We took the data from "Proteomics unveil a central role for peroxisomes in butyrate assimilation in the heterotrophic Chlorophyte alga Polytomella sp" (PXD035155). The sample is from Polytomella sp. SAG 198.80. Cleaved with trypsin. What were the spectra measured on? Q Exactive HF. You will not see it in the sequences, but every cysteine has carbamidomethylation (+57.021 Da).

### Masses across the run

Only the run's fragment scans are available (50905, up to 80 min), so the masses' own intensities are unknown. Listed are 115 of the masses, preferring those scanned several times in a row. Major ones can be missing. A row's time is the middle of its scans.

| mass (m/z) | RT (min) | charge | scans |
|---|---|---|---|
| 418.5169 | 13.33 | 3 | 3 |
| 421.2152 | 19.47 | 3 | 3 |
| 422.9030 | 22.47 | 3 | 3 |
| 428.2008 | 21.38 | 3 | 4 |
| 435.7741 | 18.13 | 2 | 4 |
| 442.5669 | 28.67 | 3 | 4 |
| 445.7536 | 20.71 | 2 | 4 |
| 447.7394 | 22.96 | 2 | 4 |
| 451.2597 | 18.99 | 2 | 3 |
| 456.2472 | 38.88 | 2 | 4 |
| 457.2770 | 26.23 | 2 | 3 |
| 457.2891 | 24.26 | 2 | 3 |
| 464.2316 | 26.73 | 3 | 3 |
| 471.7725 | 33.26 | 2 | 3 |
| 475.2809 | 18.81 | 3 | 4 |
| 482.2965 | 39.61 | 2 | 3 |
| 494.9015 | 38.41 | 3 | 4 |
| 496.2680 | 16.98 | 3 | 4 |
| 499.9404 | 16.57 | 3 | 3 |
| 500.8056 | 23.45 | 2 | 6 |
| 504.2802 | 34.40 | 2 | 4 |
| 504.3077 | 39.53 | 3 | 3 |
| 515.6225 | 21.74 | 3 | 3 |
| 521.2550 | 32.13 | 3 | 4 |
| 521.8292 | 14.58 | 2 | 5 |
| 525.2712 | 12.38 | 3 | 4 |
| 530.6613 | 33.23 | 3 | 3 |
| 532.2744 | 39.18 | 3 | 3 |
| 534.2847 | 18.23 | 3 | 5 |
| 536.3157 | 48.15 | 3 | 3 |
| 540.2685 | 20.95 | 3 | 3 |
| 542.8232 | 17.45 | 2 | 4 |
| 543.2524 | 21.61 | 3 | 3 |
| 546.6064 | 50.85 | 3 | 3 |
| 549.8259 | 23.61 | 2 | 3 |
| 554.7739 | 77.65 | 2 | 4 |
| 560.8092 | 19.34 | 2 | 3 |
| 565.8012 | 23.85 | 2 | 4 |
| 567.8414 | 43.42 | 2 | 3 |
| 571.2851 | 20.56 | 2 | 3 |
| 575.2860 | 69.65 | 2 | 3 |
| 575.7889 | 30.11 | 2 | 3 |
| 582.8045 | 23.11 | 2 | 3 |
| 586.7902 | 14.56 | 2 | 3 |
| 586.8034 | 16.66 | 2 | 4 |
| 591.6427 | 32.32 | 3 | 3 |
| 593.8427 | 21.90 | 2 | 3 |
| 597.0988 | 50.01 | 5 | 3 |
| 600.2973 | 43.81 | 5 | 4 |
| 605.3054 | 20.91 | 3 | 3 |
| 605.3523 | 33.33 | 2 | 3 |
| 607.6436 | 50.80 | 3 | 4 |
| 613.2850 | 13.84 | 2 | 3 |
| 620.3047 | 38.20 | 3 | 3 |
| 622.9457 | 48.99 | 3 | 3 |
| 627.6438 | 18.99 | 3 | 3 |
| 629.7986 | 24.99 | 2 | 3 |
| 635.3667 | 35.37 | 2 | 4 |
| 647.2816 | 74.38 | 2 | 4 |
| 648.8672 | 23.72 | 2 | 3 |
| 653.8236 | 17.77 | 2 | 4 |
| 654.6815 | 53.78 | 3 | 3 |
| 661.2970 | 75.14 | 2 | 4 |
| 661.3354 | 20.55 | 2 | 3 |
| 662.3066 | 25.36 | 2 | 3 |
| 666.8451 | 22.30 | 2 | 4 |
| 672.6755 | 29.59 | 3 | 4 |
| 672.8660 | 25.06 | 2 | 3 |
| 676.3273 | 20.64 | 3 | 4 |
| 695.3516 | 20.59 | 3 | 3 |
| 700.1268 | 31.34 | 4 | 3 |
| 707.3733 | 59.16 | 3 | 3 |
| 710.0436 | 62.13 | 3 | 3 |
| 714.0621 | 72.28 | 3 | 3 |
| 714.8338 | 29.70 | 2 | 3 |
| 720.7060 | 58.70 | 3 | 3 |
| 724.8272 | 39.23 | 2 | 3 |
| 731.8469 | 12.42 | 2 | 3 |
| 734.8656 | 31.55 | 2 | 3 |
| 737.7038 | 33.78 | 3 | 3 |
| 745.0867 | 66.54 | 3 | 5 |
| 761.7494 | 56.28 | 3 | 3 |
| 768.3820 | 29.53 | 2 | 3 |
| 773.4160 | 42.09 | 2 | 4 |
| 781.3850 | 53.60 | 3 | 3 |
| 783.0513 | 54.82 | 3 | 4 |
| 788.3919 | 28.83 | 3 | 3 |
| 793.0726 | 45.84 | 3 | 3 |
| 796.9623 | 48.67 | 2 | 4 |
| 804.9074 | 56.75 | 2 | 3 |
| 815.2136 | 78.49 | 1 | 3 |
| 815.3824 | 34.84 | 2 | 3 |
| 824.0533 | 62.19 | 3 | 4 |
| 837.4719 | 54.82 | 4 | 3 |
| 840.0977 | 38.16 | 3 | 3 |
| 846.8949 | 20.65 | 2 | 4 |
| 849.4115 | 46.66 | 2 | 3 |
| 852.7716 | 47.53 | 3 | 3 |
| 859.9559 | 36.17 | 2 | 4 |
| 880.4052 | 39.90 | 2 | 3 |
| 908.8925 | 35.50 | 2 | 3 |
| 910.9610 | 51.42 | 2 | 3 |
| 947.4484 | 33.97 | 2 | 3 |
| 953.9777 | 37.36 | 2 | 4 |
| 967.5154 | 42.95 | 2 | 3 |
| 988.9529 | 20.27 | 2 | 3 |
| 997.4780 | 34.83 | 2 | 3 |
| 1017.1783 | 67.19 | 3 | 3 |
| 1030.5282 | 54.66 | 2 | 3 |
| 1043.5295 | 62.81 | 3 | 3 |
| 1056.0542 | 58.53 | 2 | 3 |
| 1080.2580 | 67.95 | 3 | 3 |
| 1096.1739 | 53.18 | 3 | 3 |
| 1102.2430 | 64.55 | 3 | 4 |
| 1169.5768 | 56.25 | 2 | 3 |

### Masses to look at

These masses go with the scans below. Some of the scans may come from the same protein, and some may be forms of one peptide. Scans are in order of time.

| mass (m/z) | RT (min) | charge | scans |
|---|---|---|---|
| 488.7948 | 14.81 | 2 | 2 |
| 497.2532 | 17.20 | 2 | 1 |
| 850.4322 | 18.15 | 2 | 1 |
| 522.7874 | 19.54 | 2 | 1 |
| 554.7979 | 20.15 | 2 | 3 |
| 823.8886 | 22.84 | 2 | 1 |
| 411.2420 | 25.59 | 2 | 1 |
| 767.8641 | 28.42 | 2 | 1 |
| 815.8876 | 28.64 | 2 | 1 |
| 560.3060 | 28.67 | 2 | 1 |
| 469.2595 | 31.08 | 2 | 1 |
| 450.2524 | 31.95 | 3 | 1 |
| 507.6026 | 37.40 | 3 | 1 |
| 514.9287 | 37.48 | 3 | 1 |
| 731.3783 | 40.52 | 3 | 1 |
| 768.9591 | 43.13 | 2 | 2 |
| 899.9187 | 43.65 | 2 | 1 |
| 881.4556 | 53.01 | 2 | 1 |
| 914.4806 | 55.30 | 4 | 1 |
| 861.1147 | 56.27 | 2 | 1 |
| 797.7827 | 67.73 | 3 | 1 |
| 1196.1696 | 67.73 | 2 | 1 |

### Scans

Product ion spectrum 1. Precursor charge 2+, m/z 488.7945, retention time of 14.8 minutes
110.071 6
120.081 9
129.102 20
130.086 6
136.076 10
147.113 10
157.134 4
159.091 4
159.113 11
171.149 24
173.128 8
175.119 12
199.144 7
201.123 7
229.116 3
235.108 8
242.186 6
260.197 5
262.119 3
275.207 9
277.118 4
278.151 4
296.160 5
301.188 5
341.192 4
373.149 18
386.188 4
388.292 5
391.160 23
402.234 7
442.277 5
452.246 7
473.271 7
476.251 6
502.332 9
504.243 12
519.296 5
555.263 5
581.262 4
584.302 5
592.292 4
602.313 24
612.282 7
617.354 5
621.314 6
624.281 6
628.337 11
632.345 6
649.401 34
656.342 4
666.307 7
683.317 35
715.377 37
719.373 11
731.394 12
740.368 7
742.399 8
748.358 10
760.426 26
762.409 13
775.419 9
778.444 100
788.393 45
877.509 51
Assignment: VVEFNLKK (confidence 0.99)
Peak assignments: 778.444 -> y6; 877.509 -> y7; 649.401 -> y5; 760.426 -> y6-H2O; 171.149 -> a2; 391.160 -> int EFN; 129.102 -> y1-H2O; 373.149 -> int EFN-H2O; 504.243 -> int EFNL; 147.113 -> y1; 502.332 -> y4; 120.081 -> F immonium; 275.207 -> y2; 199.144 -> b2; 130.086 -> y1-NH3; 388.292 -> y3

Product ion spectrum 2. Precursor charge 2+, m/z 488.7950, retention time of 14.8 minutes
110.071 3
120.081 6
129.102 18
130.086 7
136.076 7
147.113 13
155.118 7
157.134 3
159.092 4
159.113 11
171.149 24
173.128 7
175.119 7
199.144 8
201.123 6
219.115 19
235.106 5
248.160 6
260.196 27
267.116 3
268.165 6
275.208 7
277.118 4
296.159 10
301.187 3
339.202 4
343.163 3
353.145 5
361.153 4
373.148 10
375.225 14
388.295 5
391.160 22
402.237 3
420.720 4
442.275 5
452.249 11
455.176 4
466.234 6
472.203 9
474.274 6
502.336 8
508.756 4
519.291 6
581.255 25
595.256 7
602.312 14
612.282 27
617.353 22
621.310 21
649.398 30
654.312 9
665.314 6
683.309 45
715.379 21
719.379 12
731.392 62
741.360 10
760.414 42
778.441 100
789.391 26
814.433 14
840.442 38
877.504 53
Same precursor as scan 1 and at about the same time. Recurring here: scan 1's b2, y1, y2, y3, y4, y5, y6 and y7.
Assignment: VVEFNLKK (confidence 0.99)
Peak assignments: 778.441 -> y6; 877.504 -> y7; 649.398 -> y5; 171.149 -> a2; 391.160 -> int EFN; 129.102 -> y1-H2O; 147.113 -> y1; 373.148 -> int EFN-H2O; 502.336 -> y4; 199.144 -> b2; 275.208 -> y2; 130.086 -> y1-NH3; 120.081 -> F immonium; 388.295 -> y3

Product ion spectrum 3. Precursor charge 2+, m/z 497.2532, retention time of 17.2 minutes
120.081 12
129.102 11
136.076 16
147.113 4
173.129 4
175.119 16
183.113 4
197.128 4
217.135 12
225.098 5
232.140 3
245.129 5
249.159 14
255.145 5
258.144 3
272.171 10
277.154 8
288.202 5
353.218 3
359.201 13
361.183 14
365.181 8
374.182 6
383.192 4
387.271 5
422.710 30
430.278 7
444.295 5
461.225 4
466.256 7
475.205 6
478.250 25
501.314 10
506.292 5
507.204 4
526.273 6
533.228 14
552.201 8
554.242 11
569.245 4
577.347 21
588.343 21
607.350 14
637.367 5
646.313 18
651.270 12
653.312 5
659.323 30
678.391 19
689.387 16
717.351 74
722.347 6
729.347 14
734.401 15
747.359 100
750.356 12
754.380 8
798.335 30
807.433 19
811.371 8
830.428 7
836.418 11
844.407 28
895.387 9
Assignment: YLALGDEGR (confidence 0.99)
Peak assignments: 717.351 -> y7; 646.313 -> y6; 136.076 -> Y immonium; 175.119 -> y1; 249.159 -> a2; 533.228 -> y5; 361.183 -> y3; 277.154 -> b2; 830.428 -> y8; 232.140 -> y2
Probable second peptide in the scan: VPFVCGCR (2+, m/z 497.73): 197.128 -> b2; 552.201 -> y4; 651.270 -> y5; 798.335 -> y6; 895.387 -> y7

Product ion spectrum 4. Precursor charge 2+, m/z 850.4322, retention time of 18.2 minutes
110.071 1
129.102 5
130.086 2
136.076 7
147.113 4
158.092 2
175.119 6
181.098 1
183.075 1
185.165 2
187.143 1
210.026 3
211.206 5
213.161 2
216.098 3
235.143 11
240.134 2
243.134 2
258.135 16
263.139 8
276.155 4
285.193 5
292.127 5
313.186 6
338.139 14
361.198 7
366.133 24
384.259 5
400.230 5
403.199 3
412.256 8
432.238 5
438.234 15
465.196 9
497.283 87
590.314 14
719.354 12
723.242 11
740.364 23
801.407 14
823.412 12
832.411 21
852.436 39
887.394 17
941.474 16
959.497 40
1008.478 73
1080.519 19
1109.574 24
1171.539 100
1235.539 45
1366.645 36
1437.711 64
Assignment: VYAGEAEKYVSAGVEK (confidence 0.90)
Peak assignments: 1437.711 -> y14; 852.436 -> y8; 1109.574 -> y10; 590.314 -> y6; 719.354 -> y14^2; 235.143 -> a2; 263.139 -> b2; 136.076 -> Y immonium; 129.102 -> y1-H2O; 292.127 -> int YAG; 432.238 -> y4; 276.155 -> y2; 147.113 -> y1; 216.098 -> int SAG; 130.086 -> y1-NH3

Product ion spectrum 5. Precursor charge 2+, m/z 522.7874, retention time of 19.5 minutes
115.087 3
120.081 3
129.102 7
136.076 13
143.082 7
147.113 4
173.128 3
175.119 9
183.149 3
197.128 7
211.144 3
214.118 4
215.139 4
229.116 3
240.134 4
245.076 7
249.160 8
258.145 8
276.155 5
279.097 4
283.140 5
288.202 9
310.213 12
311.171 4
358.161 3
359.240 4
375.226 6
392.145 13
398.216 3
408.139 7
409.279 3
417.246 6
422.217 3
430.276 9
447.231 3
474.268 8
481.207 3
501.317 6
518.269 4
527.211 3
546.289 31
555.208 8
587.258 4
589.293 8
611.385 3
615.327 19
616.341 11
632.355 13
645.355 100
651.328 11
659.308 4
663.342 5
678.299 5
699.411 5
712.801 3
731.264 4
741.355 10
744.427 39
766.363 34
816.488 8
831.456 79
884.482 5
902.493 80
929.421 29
Assignment: AAASVVEELR (confidence 0.99)
Peak assignments: 645.355 -> y5; 902.493 -> y8; 831.456 -> y7; 744.427 -> y6; 546.289 -> y4; 288.202 -> y2; 175.119 -> y1; 258.145 -> int ASV; 143.082 -> b2; 417.246 -> y3; 884.482 -> y8-H2O; 283.140 -> b4-H2O; 240.134 -> int ASV-H2O; 214.118 -> b3; 115.087 -> a2; 229.116 -> int VE; 358.161 -> int VEE

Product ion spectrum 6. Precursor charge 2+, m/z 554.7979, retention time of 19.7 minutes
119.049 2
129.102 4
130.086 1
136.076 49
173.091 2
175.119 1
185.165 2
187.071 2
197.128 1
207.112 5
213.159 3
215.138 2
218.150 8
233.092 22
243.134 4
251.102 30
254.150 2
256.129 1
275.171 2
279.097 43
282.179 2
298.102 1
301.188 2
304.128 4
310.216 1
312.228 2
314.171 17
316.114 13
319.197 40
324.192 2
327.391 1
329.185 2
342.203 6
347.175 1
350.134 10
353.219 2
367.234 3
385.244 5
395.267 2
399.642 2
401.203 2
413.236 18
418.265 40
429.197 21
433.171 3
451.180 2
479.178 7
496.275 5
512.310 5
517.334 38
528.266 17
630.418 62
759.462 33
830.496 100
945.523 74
Assignment: unassigned

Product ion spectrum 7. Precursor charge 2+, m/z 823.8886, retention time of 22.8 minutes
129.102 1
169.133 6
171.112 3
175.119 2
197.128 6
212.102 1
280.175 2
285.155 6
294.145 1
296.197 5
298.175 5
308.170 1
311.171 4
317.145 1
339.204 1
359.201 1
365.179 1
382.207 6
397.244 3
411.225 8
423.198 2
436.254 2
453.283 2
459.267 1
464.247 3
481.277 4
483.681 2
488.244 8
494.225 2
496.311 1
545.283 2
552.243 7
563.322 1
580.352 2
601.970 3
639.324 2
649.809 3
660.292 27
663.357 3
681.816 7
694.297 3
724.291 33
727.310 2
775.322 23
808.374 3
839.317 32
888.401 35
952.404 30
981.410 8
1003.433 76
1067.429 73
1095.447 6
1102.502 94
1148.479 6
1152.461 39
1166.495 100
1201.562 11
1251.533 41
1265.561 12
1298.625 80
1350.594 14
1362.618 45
Assignment: VANPVVDLDGDEM[+15.9949]TR (confidence 0.99)
Peak assignments: 1166.495 -> y10; 1102.502 -> y10-CH4SO; 1298.625 -> y12-CH4SO; 1003.433 -> y9-CH4SO; 1067.429 -> y9; 1362.618 -> y12; 888.401 -> y8-CH4SO; 724.291 -> y6; 839.317 -> y7; 952.404 -> y8; 660.292 -> y6-CH4SO; 775.322 -> y7-CH4SO; 1265.561 -> y11; 1201.562 -> y11-CH4SO; 411.225 -> int PVVD; 488.244 -> y4-CH4SO; 552.243 -> y4; 681.816 -> y12^2; 197.128 -> int PV; 1148.479 -> y10-H2O; 285.155 -> b3; 382.207 -> b4; 169.133 -> int PV-CO; 296.197 -> int PVV; 481.277 -> b5; 311.171 -> int NPV; 171.112 -> b2; 649.809 -> y12-CH4SO^2; 464.247 -> b5-NH3; 453.283 -> a5; 175.119 -> y1; 423.198 -> y3; 563.322 -> b6-NH3; 212.102 -> int NP; 365.179 -> b4-NH3; 359.201 -> y3-CH4SO

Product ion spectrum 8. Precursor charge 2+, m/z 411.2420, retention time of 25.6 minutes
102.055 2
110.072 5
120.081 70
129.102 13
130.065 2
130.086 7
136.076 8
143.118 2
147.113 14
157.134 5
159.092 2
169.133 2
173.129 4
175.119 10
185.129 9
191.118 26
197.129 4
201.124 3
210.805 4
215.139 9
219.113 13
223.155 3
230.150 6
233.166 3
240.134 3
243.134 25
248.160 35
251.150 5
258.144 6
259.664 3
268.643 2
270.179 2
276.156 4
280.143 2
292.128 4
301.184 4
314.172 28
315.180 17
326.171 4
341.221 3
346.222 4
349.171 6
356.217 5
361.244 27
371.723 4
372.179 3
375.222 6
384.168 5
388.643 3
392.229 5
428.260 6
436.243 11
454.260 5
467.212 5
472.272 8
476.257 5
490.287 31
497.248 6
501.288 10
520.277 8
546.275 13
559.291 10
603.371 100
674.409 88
Assignment: FALEITK (confidence 0.99)
Peak assignments: 603.371 -> y5; 674.409 -> y6; 120.081 -> F immonium; 248.160 -> y2; 490.287 -> y4; 314.172 -> int ALE; 361.244 -> y3; 191.118 -> a2; 243.134 -> int LE; 147.113 -> y1; 219.113 -> b2; 129.102 -> y1-H2O; 215.139 -> int IT; 185.129 -> int AL; 472.272 -> y4-H2O; 130.086 -> y1-NH3; 230.150 -> y2-H2O; 157.134 -> int AL-CO; 356.217 -> int LEI; 197.129 -> int IT-H2O; 102.055 -> E immonium

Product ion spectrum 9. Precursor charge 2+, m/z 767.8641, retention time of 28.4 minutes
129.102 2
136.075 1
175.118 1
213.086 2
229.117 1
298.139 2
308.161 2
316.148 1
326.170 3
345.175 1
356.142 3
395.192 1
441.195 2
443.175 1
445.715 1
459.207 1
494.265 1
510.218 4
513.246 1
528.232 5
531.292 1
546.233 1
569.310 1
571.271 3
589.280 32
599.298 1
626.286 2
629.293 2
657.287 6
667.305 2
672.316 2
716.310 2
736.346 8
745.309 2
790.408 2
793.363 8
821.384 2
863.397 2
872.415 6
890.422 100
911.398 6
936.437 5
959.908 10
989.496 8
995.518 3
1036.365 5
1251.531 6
Assignment: ETLDSVPGFPEESK (confidence 0.90)
Peak assignments: 890.422 -> y8; 589.280 -> y5; 736.346 -> y6; 793.363 -> y7; 989.496 -> y9; 657.287 -> int PGFPEE; 872.415 -> y8-H2O; 528.232 -> b5-H2O; 571.271 -> y5-H2O; 326.170 -> b3-H2O; 356.142 -> int PEE; 441.195 -> b4-H2O; 298.139 -> int LDS-H2O; 213.086 -> b2-H2O; 129.102 -> y1-H2O; 443.175 -> int PEES; 229.117 -> int LD; 459.207 -> b4; 316.148 -> int LDS; 445.715 -> y8^2; 546.233 -> b5; 345.175 -> y3-H2O

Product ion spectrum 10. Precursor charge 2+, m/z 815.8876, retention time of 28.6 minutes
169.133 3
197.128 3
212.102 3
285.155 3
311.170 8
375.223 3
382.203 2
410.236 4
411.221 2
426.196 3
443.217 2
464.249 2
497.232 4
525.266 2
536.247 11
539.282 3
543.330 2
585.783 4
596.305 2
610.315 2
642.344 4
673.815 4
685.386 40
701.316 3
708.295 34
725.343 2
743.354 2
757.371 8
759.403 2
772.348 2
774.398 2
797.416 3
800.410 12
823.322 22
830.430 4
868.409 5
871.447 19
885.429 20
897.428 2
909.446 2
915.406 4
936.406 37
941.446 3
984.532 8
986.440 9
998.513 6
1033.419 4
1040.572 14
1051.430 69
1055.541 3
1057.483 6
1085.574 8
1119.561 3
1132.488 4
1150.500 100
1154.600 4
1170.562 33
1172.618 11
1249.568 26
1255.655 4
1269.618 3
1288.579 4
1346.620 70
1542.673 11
Relative to scan 7, this peptide measures about 16.00 Da lighter. Recurring here: scan 7's b3 and b4. Shifted by that mass: scan 7's y4 to 536.247, y6 to 708.295, y7 to 823.322, y8 to 936.406, y9 to 1051.430.
Assignment: VANPVVDLDGDEMTR (confidence 0.99)
Peak assignments: 1150.500 -> y10; 1346.620 -> y12; 1051.430 -> y9; 936.406 -> y8; 708.295 -> y6; 1249.568 -> y11; 823.322 -> y7; 536.247 -> y4; 311.170 -> int NPV; 1033.419 -> y9-H2O; 410.236 -> int NPVV; 1132.488 -> y10-H2O; 673.815 -> y12^2; 285.155 -> b3; 197.128 -> int PV; 169.133 -> int PV-CO; 212.102 -> int NP; 464.249 -> b5-NH3; 382.203 -> b4; 411.221 -> int PVVD

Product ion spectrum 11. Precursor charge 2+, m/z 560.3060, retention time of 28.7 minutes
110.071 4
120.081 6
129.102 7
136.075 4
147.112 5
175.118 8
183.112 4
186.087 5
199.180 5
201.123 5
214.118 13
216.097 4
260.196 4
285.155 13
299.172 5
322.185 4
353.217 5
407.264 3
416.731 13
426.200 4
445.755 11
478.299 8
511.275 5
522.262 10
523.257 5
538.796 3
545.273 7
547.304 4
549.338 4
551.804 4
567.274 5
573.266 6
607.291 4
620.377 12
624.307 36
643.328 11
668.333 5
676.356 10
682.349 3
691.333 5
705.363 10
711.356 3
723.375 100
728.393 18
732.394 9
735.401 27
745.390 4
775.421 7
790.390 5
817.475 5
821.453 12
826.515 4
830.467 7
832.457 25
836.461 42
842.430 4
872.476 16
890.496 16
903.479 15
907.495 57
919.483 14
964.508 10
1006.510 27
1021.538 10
Assignment: ISSPDAAAFLK (confidence 0.99)
Peak assignments: 1006.510 -> y10; 735.401 -> y7; 832.457 -> y8; 919.483 -> y9; 416.731 -> y8^2; 214.118 -> int AAA; 620.377 -> y6; 478.299 -> y4; 129.102 -> y1-H2O; 573.266 -> int PDAAAF; 120.081 -> F immonium; 147.112 -> y1; 201.123 -> b2; 549.338 -> y5; 260.196 -> y2; 426.200 -> int PDAAA; 183.112 -> b2-H2O; 407.264 -> y3

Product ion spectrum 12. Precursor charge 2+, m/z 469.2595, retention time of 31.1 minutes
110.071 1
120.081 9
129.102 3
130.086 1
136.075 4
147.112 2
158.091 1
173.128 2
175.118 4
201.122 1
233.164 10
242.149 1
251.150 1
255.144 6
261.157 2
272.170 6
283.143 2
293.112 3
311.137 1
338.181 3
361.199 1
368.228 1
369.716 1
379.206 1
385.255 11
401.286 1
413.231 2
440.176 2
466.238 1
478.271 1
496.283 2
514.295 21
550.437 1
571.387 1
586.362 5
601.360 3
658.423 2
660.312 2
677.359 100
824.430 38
Assignment: LFYELPR (confidence 0.99)
Peak assignments: 677.359 -> y5; 824.430 -> y6; 514.295 -> y4; 385.255 -> y3; 233.164 -> a2; 120.081 -> F immonium; 272.170 -> y2; 255.144 -> y2-NH3; 175.118 -> y1; 136.075 -> Y immonium; 293.112 -> int YE; 261.157 -> b2; 440.176 -> int FYE; 283.143 -> int FY-CO; 496.283 -> y4-H2O; 368.228 -> y3-NH3; 311.137 -> int FY; 158.091 -> y1-NH3

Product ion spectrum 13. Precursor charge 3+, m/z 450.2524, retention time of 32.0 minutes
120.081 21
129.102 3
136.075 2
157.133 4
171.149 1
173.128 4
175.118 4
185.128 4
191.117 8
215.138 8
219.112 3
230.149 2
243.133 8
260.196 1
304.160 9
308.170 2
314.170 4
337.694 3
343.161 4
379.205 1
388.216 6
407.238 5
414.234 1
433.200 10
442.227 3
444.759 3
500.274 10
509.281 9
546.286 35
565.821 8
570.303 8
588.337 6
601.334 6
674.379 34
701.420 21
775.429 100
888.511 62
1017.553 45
Compared with scan 8, this peptide measures about 527.27 Da heavier. The peaks in common include scan 8's b2. Shifted by that mass: scan 8's y1 to 674.379 (y5 here), y2 to 775.429 (y6 here), y3 to 888.511 (y7 here), y4 to 1017.553 (y8 here).
Assignment: FALEITKLEER (confidence 0.99)
Peak assignments: 775.429 -> y6; 888.511 -> y7; 1017.553 -> y8; 546.286 -> y4; 674.379 -> y5; 120.081 -> F immonium; 500.274 -> y8-H2O^2; 433.200 -> y3; 304.160 -> y2; 509.281 -> y8^2; 565.821 -> y9^2; 243.133 -> int LE; 215.138 -> int IT; 191.117 -> a2; 601.334 -> y10^2; 388.216 -> y6^2; 185.128 -> int AL; 314.170 -> int ALE; 175.118 -> y1; 157.133 -> int AL-CO; 219.112 -> b2; 444.759 -> y7^2; 337.694 -> y5^2; 230.149 -> int TK

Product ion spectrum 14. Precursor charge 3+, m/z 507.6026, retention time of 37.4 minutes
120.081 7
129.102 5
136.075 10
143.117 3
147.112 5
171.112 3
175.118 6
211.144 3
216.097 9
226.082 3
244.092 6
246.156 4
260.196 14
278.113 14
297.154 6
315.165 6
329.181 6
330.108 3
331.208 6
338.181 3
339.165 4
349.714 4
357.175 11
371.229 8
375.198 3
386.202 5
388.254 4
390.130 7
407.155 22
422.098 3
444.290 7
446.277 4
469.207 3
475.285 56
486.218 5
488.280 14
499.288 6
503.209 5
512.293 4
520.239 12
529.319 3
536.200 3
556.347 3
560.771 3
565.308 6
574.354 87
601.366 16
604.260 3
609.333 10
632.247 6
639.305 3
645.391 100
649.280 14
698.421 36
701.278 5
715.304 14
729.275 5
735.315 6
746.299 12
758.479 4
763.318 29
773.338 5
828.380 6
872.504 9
Assignment: YNELENIAVSQLK (confidence 0.99)
Peak assignments: 645.391 -> y6; 574.354 -> y5; 475.285 -> y4; 763.318 -> b6; 407.155 -> b3; 260.196 -> y2; 278.113 -> b2; 649.280 -> b5; 520.239 -> b4; 746.299 -> b6-NH3; 357.175 -> int NEL; 136.075 -> Y immonium; 216.097 -> int SQ; 371.229 -> y3-NH3; 390.130 -> b3-NH3; 244.092 -> int NE; 297.154 -> int VSQ-H2O; 315.165 -> int VSQ; 329.181 -> int SQL; 129.102 -> y1-H2O; 486.218 -> int NELE; 503.209 -> b4-NH3; 386.202 -> int AVSQ; 147.112 -> y1; 388.254 -> y3; 339.165 -> int NEL-H2O; 758.479 -> y7; 226.082 -> int NE-H2O; 556.347 -> y5-H2O; 143.117 -> int AV-CO; 171.112 -> int AV

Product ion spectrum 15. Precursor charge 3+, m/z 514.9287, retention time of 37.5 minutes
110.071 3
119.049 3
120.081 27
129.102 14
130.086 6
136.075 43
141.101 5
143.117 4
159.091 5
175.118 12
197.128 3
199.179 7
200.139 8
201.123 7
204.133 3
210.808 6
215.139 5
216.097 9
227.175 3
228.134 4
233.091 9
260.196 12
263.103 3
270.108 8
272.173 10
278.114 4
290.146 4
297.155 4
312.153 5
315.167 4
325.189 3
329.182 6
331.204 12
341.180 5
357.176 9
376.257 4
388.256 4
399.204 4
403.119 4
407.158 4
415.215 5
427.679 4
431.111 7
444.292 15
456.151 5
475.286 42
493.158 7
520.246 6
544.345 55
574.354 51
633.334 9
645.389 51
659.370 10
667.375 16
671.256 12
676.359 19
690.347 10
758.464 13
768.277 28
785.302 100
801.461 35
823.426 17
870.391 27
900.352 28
Compared with scan 14, this peptide measures about 21.98 Da heavier. Recurring here: that scan's b3, b4, y2, y3, y4, y5, y6 and y7. Shifted by that mass: that scan's b5 to 671.256, b6 to 785.302.
Assignment: YNELENIAVSQLK plus a sodium ion in place of a proton (+21.982 Da), site not determined (confidence 0.90)
Peak assignments: 785.302 -> b6; 574.354 -> y5; 645.389 -> y6; 136.075 -> Y immonium; 475.286 -> y4; 768.277 -> b6-NH3; 129.102 -> y1-H2O; 758.464 -> y7; 260.196 -> y2; 671.256 -> b5; 690.347 -> y12^2; 633.334 -> y11^2; 357.176 -> int NEL; 216.097 -> int SQ; 200.139 -> int NI-CO; 329.182 -> int SQL; 520.246 -> b4; 130.086 -> y1-NH3; 388.256 -> y3; 407.158 -> b3; 315.167 -> int VSQ; 278.114 -> b2; 297.155 -> int VSQ-H2O; 228.134 -> int NI

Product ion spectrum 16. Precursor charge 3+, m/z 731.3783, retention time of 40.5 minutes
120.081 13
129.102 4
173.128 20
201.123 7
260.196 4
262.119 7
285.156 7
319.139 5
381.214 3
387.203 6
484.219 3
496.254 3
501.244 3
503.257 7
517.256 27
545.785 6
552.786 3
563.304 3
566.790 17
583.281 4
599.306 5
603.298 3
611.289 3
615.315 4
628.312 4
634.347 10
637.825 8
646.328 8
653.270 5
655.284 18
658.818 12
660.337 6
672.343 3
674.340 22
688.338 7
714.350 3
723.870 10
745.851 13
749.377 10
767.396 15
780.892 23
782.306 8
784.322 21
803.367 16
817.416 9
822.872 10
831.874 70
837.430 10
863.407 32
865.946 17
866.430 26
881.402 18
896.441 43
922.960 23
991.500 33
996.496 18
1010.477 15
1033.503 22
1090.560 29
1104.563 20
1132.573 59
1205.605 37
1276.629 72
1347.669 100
Assignment: SIFNGLNVAADVKNDASSELK (confidence 0.99)
Peak assignments: 1347.669 -> y13; 1276.629 -> y12; 1205.605 -> y11; 991.500 -> y9; 863.407 -> y8; 1090.560 -> y10; 780.892 -> y15^2; 922.960 -> y18^2; 674.340 -> y13^2; 173.128 -> a2; 996.496 -> y19^2; 865.946 -> y17^2; 120.081 -> F immonium; 634.347 -> y6; 837.430 -> y16^2; 723.870 -> y14^2; 749.377 -> y7; 201.123 -> b2; 285.156 -> int NGL; 262.119 -> int FN; 545.785 -> y10^2; 319.139 -> int FNG; 260.196 -> y2; 615.315 -> b6-NH3; 129.102 -> y1-H2O; 563.304 -> y5; 496.254 -> y9^2; 603.298 -> y11^2; 501.244 -> b5-H2O

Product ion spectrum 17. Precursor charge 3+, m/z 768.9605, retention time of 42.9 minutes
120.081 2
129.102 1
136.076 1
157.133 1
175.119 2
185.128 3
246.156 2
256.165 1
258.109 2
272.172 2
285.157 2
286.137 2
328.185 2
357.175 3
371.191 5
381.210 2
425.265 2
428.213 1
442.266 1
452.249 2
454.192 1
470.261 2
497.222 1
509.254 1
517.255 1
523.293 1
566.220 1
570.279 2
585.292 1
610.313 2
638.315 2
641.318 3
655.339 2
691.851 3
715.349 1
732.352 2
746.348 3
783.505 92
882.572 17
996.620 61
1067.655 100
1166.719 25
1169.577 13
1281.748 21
Assignment: none found

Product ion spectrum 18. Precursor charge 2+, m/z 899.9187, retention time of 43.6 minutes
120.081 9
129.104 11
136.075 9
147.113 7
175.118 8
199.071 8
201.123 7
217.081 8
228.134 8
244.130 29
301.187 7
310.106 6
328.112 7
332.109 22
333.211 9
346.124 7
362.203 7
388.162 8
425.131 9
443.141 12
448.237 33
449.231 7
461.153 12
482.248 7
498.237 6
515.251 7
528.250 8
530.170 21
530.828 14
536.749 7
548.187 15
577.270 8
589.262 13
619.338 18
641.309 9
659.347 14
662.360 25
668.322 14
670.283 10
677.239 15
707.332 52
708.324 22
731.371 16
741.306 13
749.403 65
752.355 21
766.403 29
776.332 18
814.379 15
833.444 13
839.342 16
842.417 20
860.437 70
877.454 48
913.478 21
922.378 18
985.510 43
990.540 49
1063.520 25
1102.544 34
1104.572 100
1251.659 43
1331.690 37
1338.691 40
Assignment: [+42.0106]-SSEDSFNIQSTIDSVK (confidence 0.99)
Peak assignments: 1104.572 -> y10; 860.437 -> y8-NH3; 749.403 -> y7; 990.540 -> y9; 877.454 -> y8; 1251.659 -> y11; 1338.691 -> y12; 448.237 -> y4; 662.360 -> y6; 332.109 -> int SED; 530.170 -> b5-H2O; 922.378 -> b8; 548.187 -> b5; 677.239 -> b6-H2O; 461.153 -> b4; 443.141 -> b4-H2O; 120.081 -> F immonium; 333.211 -> y3; 217.081 -> b2; 199.071 -> b2-H2O; 228.134 -> int NI; 328.112 -> b3-H2O; 147.113 -> y1; 346.124 -> b3

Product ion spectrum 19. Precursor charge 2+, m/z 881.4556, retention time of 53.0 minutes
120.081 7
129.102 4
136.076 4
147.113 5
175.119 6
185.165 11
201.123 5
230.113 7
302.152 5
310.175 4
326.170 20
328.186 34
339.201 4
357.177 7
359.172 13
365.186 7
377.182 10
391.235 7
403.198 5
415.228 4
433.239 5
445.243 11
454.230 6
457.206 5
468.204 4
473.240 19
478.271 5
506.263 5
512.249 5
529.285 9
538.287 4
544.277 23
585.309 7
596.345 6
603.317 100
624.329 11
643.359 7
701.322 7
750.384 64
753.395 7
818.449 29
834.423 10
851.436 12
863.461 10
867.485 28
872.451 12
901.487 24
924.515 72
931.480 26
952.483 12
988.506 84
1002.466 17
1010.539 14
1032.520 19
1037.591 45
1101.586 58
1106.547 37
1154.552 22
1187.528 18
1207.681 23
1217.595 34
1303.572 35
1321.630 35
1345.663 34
Assignment: LVDLSQDQLFPDLMK (confidence 0.99)
Peak assignments: 603.317 -> y5; 750.384 -> y6; 1106.547 -> y9; 1321.630 -> y11; 328.186 -> b3; 1217.595 -> y10-NH3; 326.170 -> int PDL; 473.240 -> int LFPD; 872.451 -> precursor-H2O^2; 185.165 -> a2; 863.461 -> y7; 120.081 -> F immonium; 391.235 -> y3; 585.309 -> y5-H2O; 357.177 -> int DQL; 506.263 -> y4; 147.113 -> y1; 310.175 -> b3-H2O; 129.102 -> y1-H2O

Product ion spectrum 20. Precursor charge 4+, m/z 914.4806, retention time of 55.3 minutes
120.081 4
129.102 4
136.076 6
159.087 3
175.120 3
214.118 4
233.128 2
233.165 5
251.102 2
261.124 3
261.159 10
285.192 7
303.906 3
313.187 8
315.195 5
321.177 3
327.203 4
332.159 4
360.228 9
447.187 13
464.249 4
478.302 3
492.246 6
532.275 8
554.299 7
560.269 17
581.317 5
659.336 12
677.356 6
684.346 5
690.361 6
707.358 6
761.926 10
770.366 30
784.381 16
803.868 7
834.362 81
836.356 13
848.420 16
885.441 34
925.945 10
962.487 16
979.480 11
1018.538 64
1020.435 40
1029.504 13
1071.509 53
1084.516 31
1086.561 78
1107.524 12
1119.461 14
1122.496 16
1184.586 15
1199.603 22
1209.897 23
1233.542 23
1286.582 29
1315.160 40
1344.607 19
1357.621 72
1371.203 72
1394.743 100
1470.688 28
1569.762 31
Assignment: VGGVISSSNILNSDYILVEGDKPLLWTTELHER (confidence 0.90)
Peak assignments: 1394.743 -> y11; 1371.203 -> y23^2; 1018.538 -> y17^2; 1071.509 -> y8; 885.441 -> y7; 784.381 -> y6; 1184.586 -> y9; 761.926 -> y12^2; 313.187 -> b4; 554.299 -> y4; 285.192 -> a4; 136.076 -> Y immonium; 214.118 -> b3; 129.102 -> a2; 327.203 -> int GGVI; 175.120 -> y1

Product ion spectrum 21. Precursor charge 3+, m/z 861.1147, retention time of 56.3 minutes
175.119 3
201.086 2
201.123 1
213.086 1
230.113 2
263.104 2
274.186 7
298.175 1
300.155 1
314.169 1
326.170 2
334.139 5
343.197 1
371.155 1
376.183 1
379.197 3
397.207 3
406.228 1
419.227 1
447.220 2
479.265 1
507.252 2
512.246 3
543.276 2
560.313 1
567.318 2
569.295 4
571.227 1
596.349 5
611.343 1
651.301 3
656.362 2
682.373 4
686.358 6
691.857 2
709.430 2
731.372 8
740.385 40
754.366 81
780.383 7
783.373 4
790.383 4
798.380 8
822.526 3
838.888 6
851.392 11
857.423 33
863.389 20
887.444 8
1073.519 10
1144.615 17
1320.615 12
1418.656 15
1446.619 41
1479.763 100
Assignment: none found

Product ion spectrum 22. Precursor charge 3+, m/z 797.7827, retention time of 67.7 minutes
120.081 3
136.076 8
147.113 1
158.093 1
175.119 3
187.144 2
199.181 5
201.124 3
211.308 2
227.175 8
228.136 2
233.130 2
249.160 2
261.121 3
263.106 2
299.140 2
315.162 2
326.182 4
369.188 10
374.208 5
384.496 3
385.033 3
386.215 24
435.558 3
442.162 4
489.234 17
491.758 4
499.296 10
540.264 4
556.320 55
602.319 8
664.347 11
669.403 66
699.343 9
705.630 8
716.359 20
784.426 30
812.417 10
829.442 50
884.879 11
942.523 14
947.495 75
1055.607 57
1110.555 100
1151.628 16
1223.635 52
Assignment: LILPYLDLNILYYDLGLPNR (confidence 0.98)
Peak assignments: 1110.555 -> y9; 947.495 -> y8; 669.403 -> y6; 1055.607 -> b9; 556.320 -> y5; 1223.635 -> y10; 784.426 -> y7; 386.215 -> y3; 716.359 -> int PYLDLN; 489.234 -> int PYLD; 499.296 -> y4; 369.188 -> y3-NH3; 227.175 -> b2; 602.319 -> int PYLDL; 136.076 -> Y immonium; 199.181 -> a2; 374.208 -> int LPY; 442.162 -> int YYD; 175.119 -> y1; 261.121 -> int PY; 228.136 -> int LN; 233.130 -> int PY-CO; 158.093 -> y1-NH3

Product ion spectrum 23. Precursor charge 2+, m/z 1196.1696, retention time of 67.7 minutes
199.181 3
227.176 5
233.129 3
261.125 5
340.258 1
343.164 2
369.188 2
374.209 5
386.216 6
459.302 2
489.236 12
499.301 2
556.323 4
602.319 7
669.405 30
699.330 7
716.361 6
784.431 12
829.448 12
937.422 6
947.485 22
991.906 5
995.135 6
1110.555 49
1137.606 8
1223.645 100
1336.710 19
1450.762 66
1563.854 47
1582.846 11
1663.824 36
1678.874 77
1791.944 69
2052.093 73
Same neutral mass as scan 22, at another charge and at about the same time. Shared peaks include scan 22's y3, y4, y5, y6, y7, y8, y9 and y10.
Assignment: LILPYLDLNILYYDLGLPNR (confidence 0.99)
Peak assignments: 1223.645 -> y10; 1678.874 -> y14; 2052.093 -> y17; 1791.944 -> y15; 1450.762 -> y12; 1110.555 -> y9; 1563.854 -> y13; 669.405 -> y6; 947.485 -> y8; 1336.710 -> y11; 784.431 -> y7; 489.236 -> int PYLD; 602.319 -> int PYLDL; 716.361 -> int PYLDLN; 386.216 -> y3; 261.125 -> int PY; 227.176 -> b2; 374.209 -> int LPY; 556.323 -> y5; 199.181 -> a2; 233.129 -> int PY-CO; 369.188 -> y3-NH3; 499.301 -> y4; 343.164 -> int DLN; 340.258 -> b3

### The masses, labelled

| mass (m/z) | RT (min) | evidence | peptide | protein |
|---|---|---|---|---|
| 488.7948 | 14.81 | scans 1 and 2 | VVEFNLKK | Isopropylmalate dehydrogenase-like domain-containing protein (A0A7S0V153) |
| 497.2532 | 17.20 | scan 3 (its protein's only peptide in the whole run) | YLALGDEGR | Uncharacterized protein (A0A7S0YAM1) (rests on one peptide) |
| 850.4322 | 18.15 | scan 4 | VYAGEAEKYVSAGVEK | Uncharacterized protein (A0A6U0XHU4) |
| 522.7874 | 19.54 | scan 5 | AAASVVEELR | Uncharacterized protein (A0A6U0XHU4) |
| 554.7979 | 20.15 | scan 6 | not assigned | - |
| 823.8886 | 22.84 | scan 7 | VANPVVDLDGDEM[+15.9949]TR | Isopropylmalate dehydrogenase-like domain-containing protein (A0A7S0V153) |
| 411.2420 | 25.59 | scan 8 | FALEITK | Uncharacterized protein (A0A6U0XHU4) |
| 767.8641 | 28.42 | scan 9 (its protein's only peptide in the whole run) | ETLDSVPGFPEESK | Uncharacterized protein (A0A7S0VEA6) (rests on one peptide) |
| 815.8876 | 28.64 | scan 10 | VANPVVDLDGDEMTR | Isopropylmalate dehydrogenase-like domain-containing protein (A0A7S0V153) |
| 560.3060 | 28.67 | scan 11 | ISSPDAAAFLK | Small-subunit processome Utp12 domain-containing protein (A0A7S0YFI3) |
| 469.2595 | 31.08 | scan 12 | LFYELPR | thiamine diphosphokinase (A0A7S0YIY0) |
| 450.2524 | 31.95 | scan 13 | FALEITKLEER | Uncharacterized protein (A0A6U0XHU4) |
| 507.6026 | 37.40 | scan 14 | YNELENIAVSQLK | Uncharacterized protein (A0A6U0XHU4) |
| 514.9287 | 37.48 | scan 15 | YNELENIAVSQLK with a sodium ion in place of a proton (+21.982 Da) (unlocalised) | Uncharacterized protein (A0A6U0XHU4) |
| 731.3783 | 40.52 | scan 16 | SIFNGLNVAADVKNDASSELK | Uncharacterized protein (A0A6U0XHU4) |
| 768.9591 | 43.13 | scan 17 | not assigned | - |
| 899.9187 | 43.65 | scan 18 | [+42.0106]-SSEDSFNIQSTIDSVK | Uncharacterized protein (A0A6U0XHU4) |
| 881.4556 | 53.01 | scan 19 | LVDLSQDQLFPDLMK | thiamine diphosphokinase (A0A7S0YIY0) |
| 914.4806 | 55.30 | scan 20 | VGGVISSSNILNSDYILVEGDKPLLWTTELHER | thiamine diphosphokinase (A0A7S0YIY0) |
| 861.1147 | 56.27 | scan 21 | not assigned | - |
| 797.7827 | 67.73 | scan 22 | LILPYLDLNILYYDLGLPNR | Isopropylmalate dehydrogenase-like domain-containing protein (A0A7S0V153) |
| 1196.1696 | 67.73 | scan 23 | LILPYLDLNILYYDLGLPNR | Isopropylmalate dehydrogenase-like domain-containing protein (A0A7S0V153) |

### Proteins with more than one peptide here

- Scans 1, 2, 7, 10, 22 and 23: 3 peptides of Isopropylmalate dehydrogenase-like domain-containing protein (PPAR00522_LOCUS9329, A0A7S0V153, Polytomella parva). These scans cover residues 30-44, 54-73 and 107-114 of its 133 residues.
- Scans 4, 5, 8, 13, 14, 15, 16 and 18: 7 peptides of Uncharacterized protein (PPAR00522_LOCUS16029, A0A6U0XHU4, Polytomella parva). These scans cover residues 2-17, 41-90, 154-164 and 199-208 of its 249 residues.
- Scans 12, 19 and 20: 3 peptides of thiamine diphosphokinase (PPAR00522_LOCUS13791, A0A7S0YIY0, Polytomella parva). These scans cover residues 64-70, 111-125 and 365-397 of its 416 residues.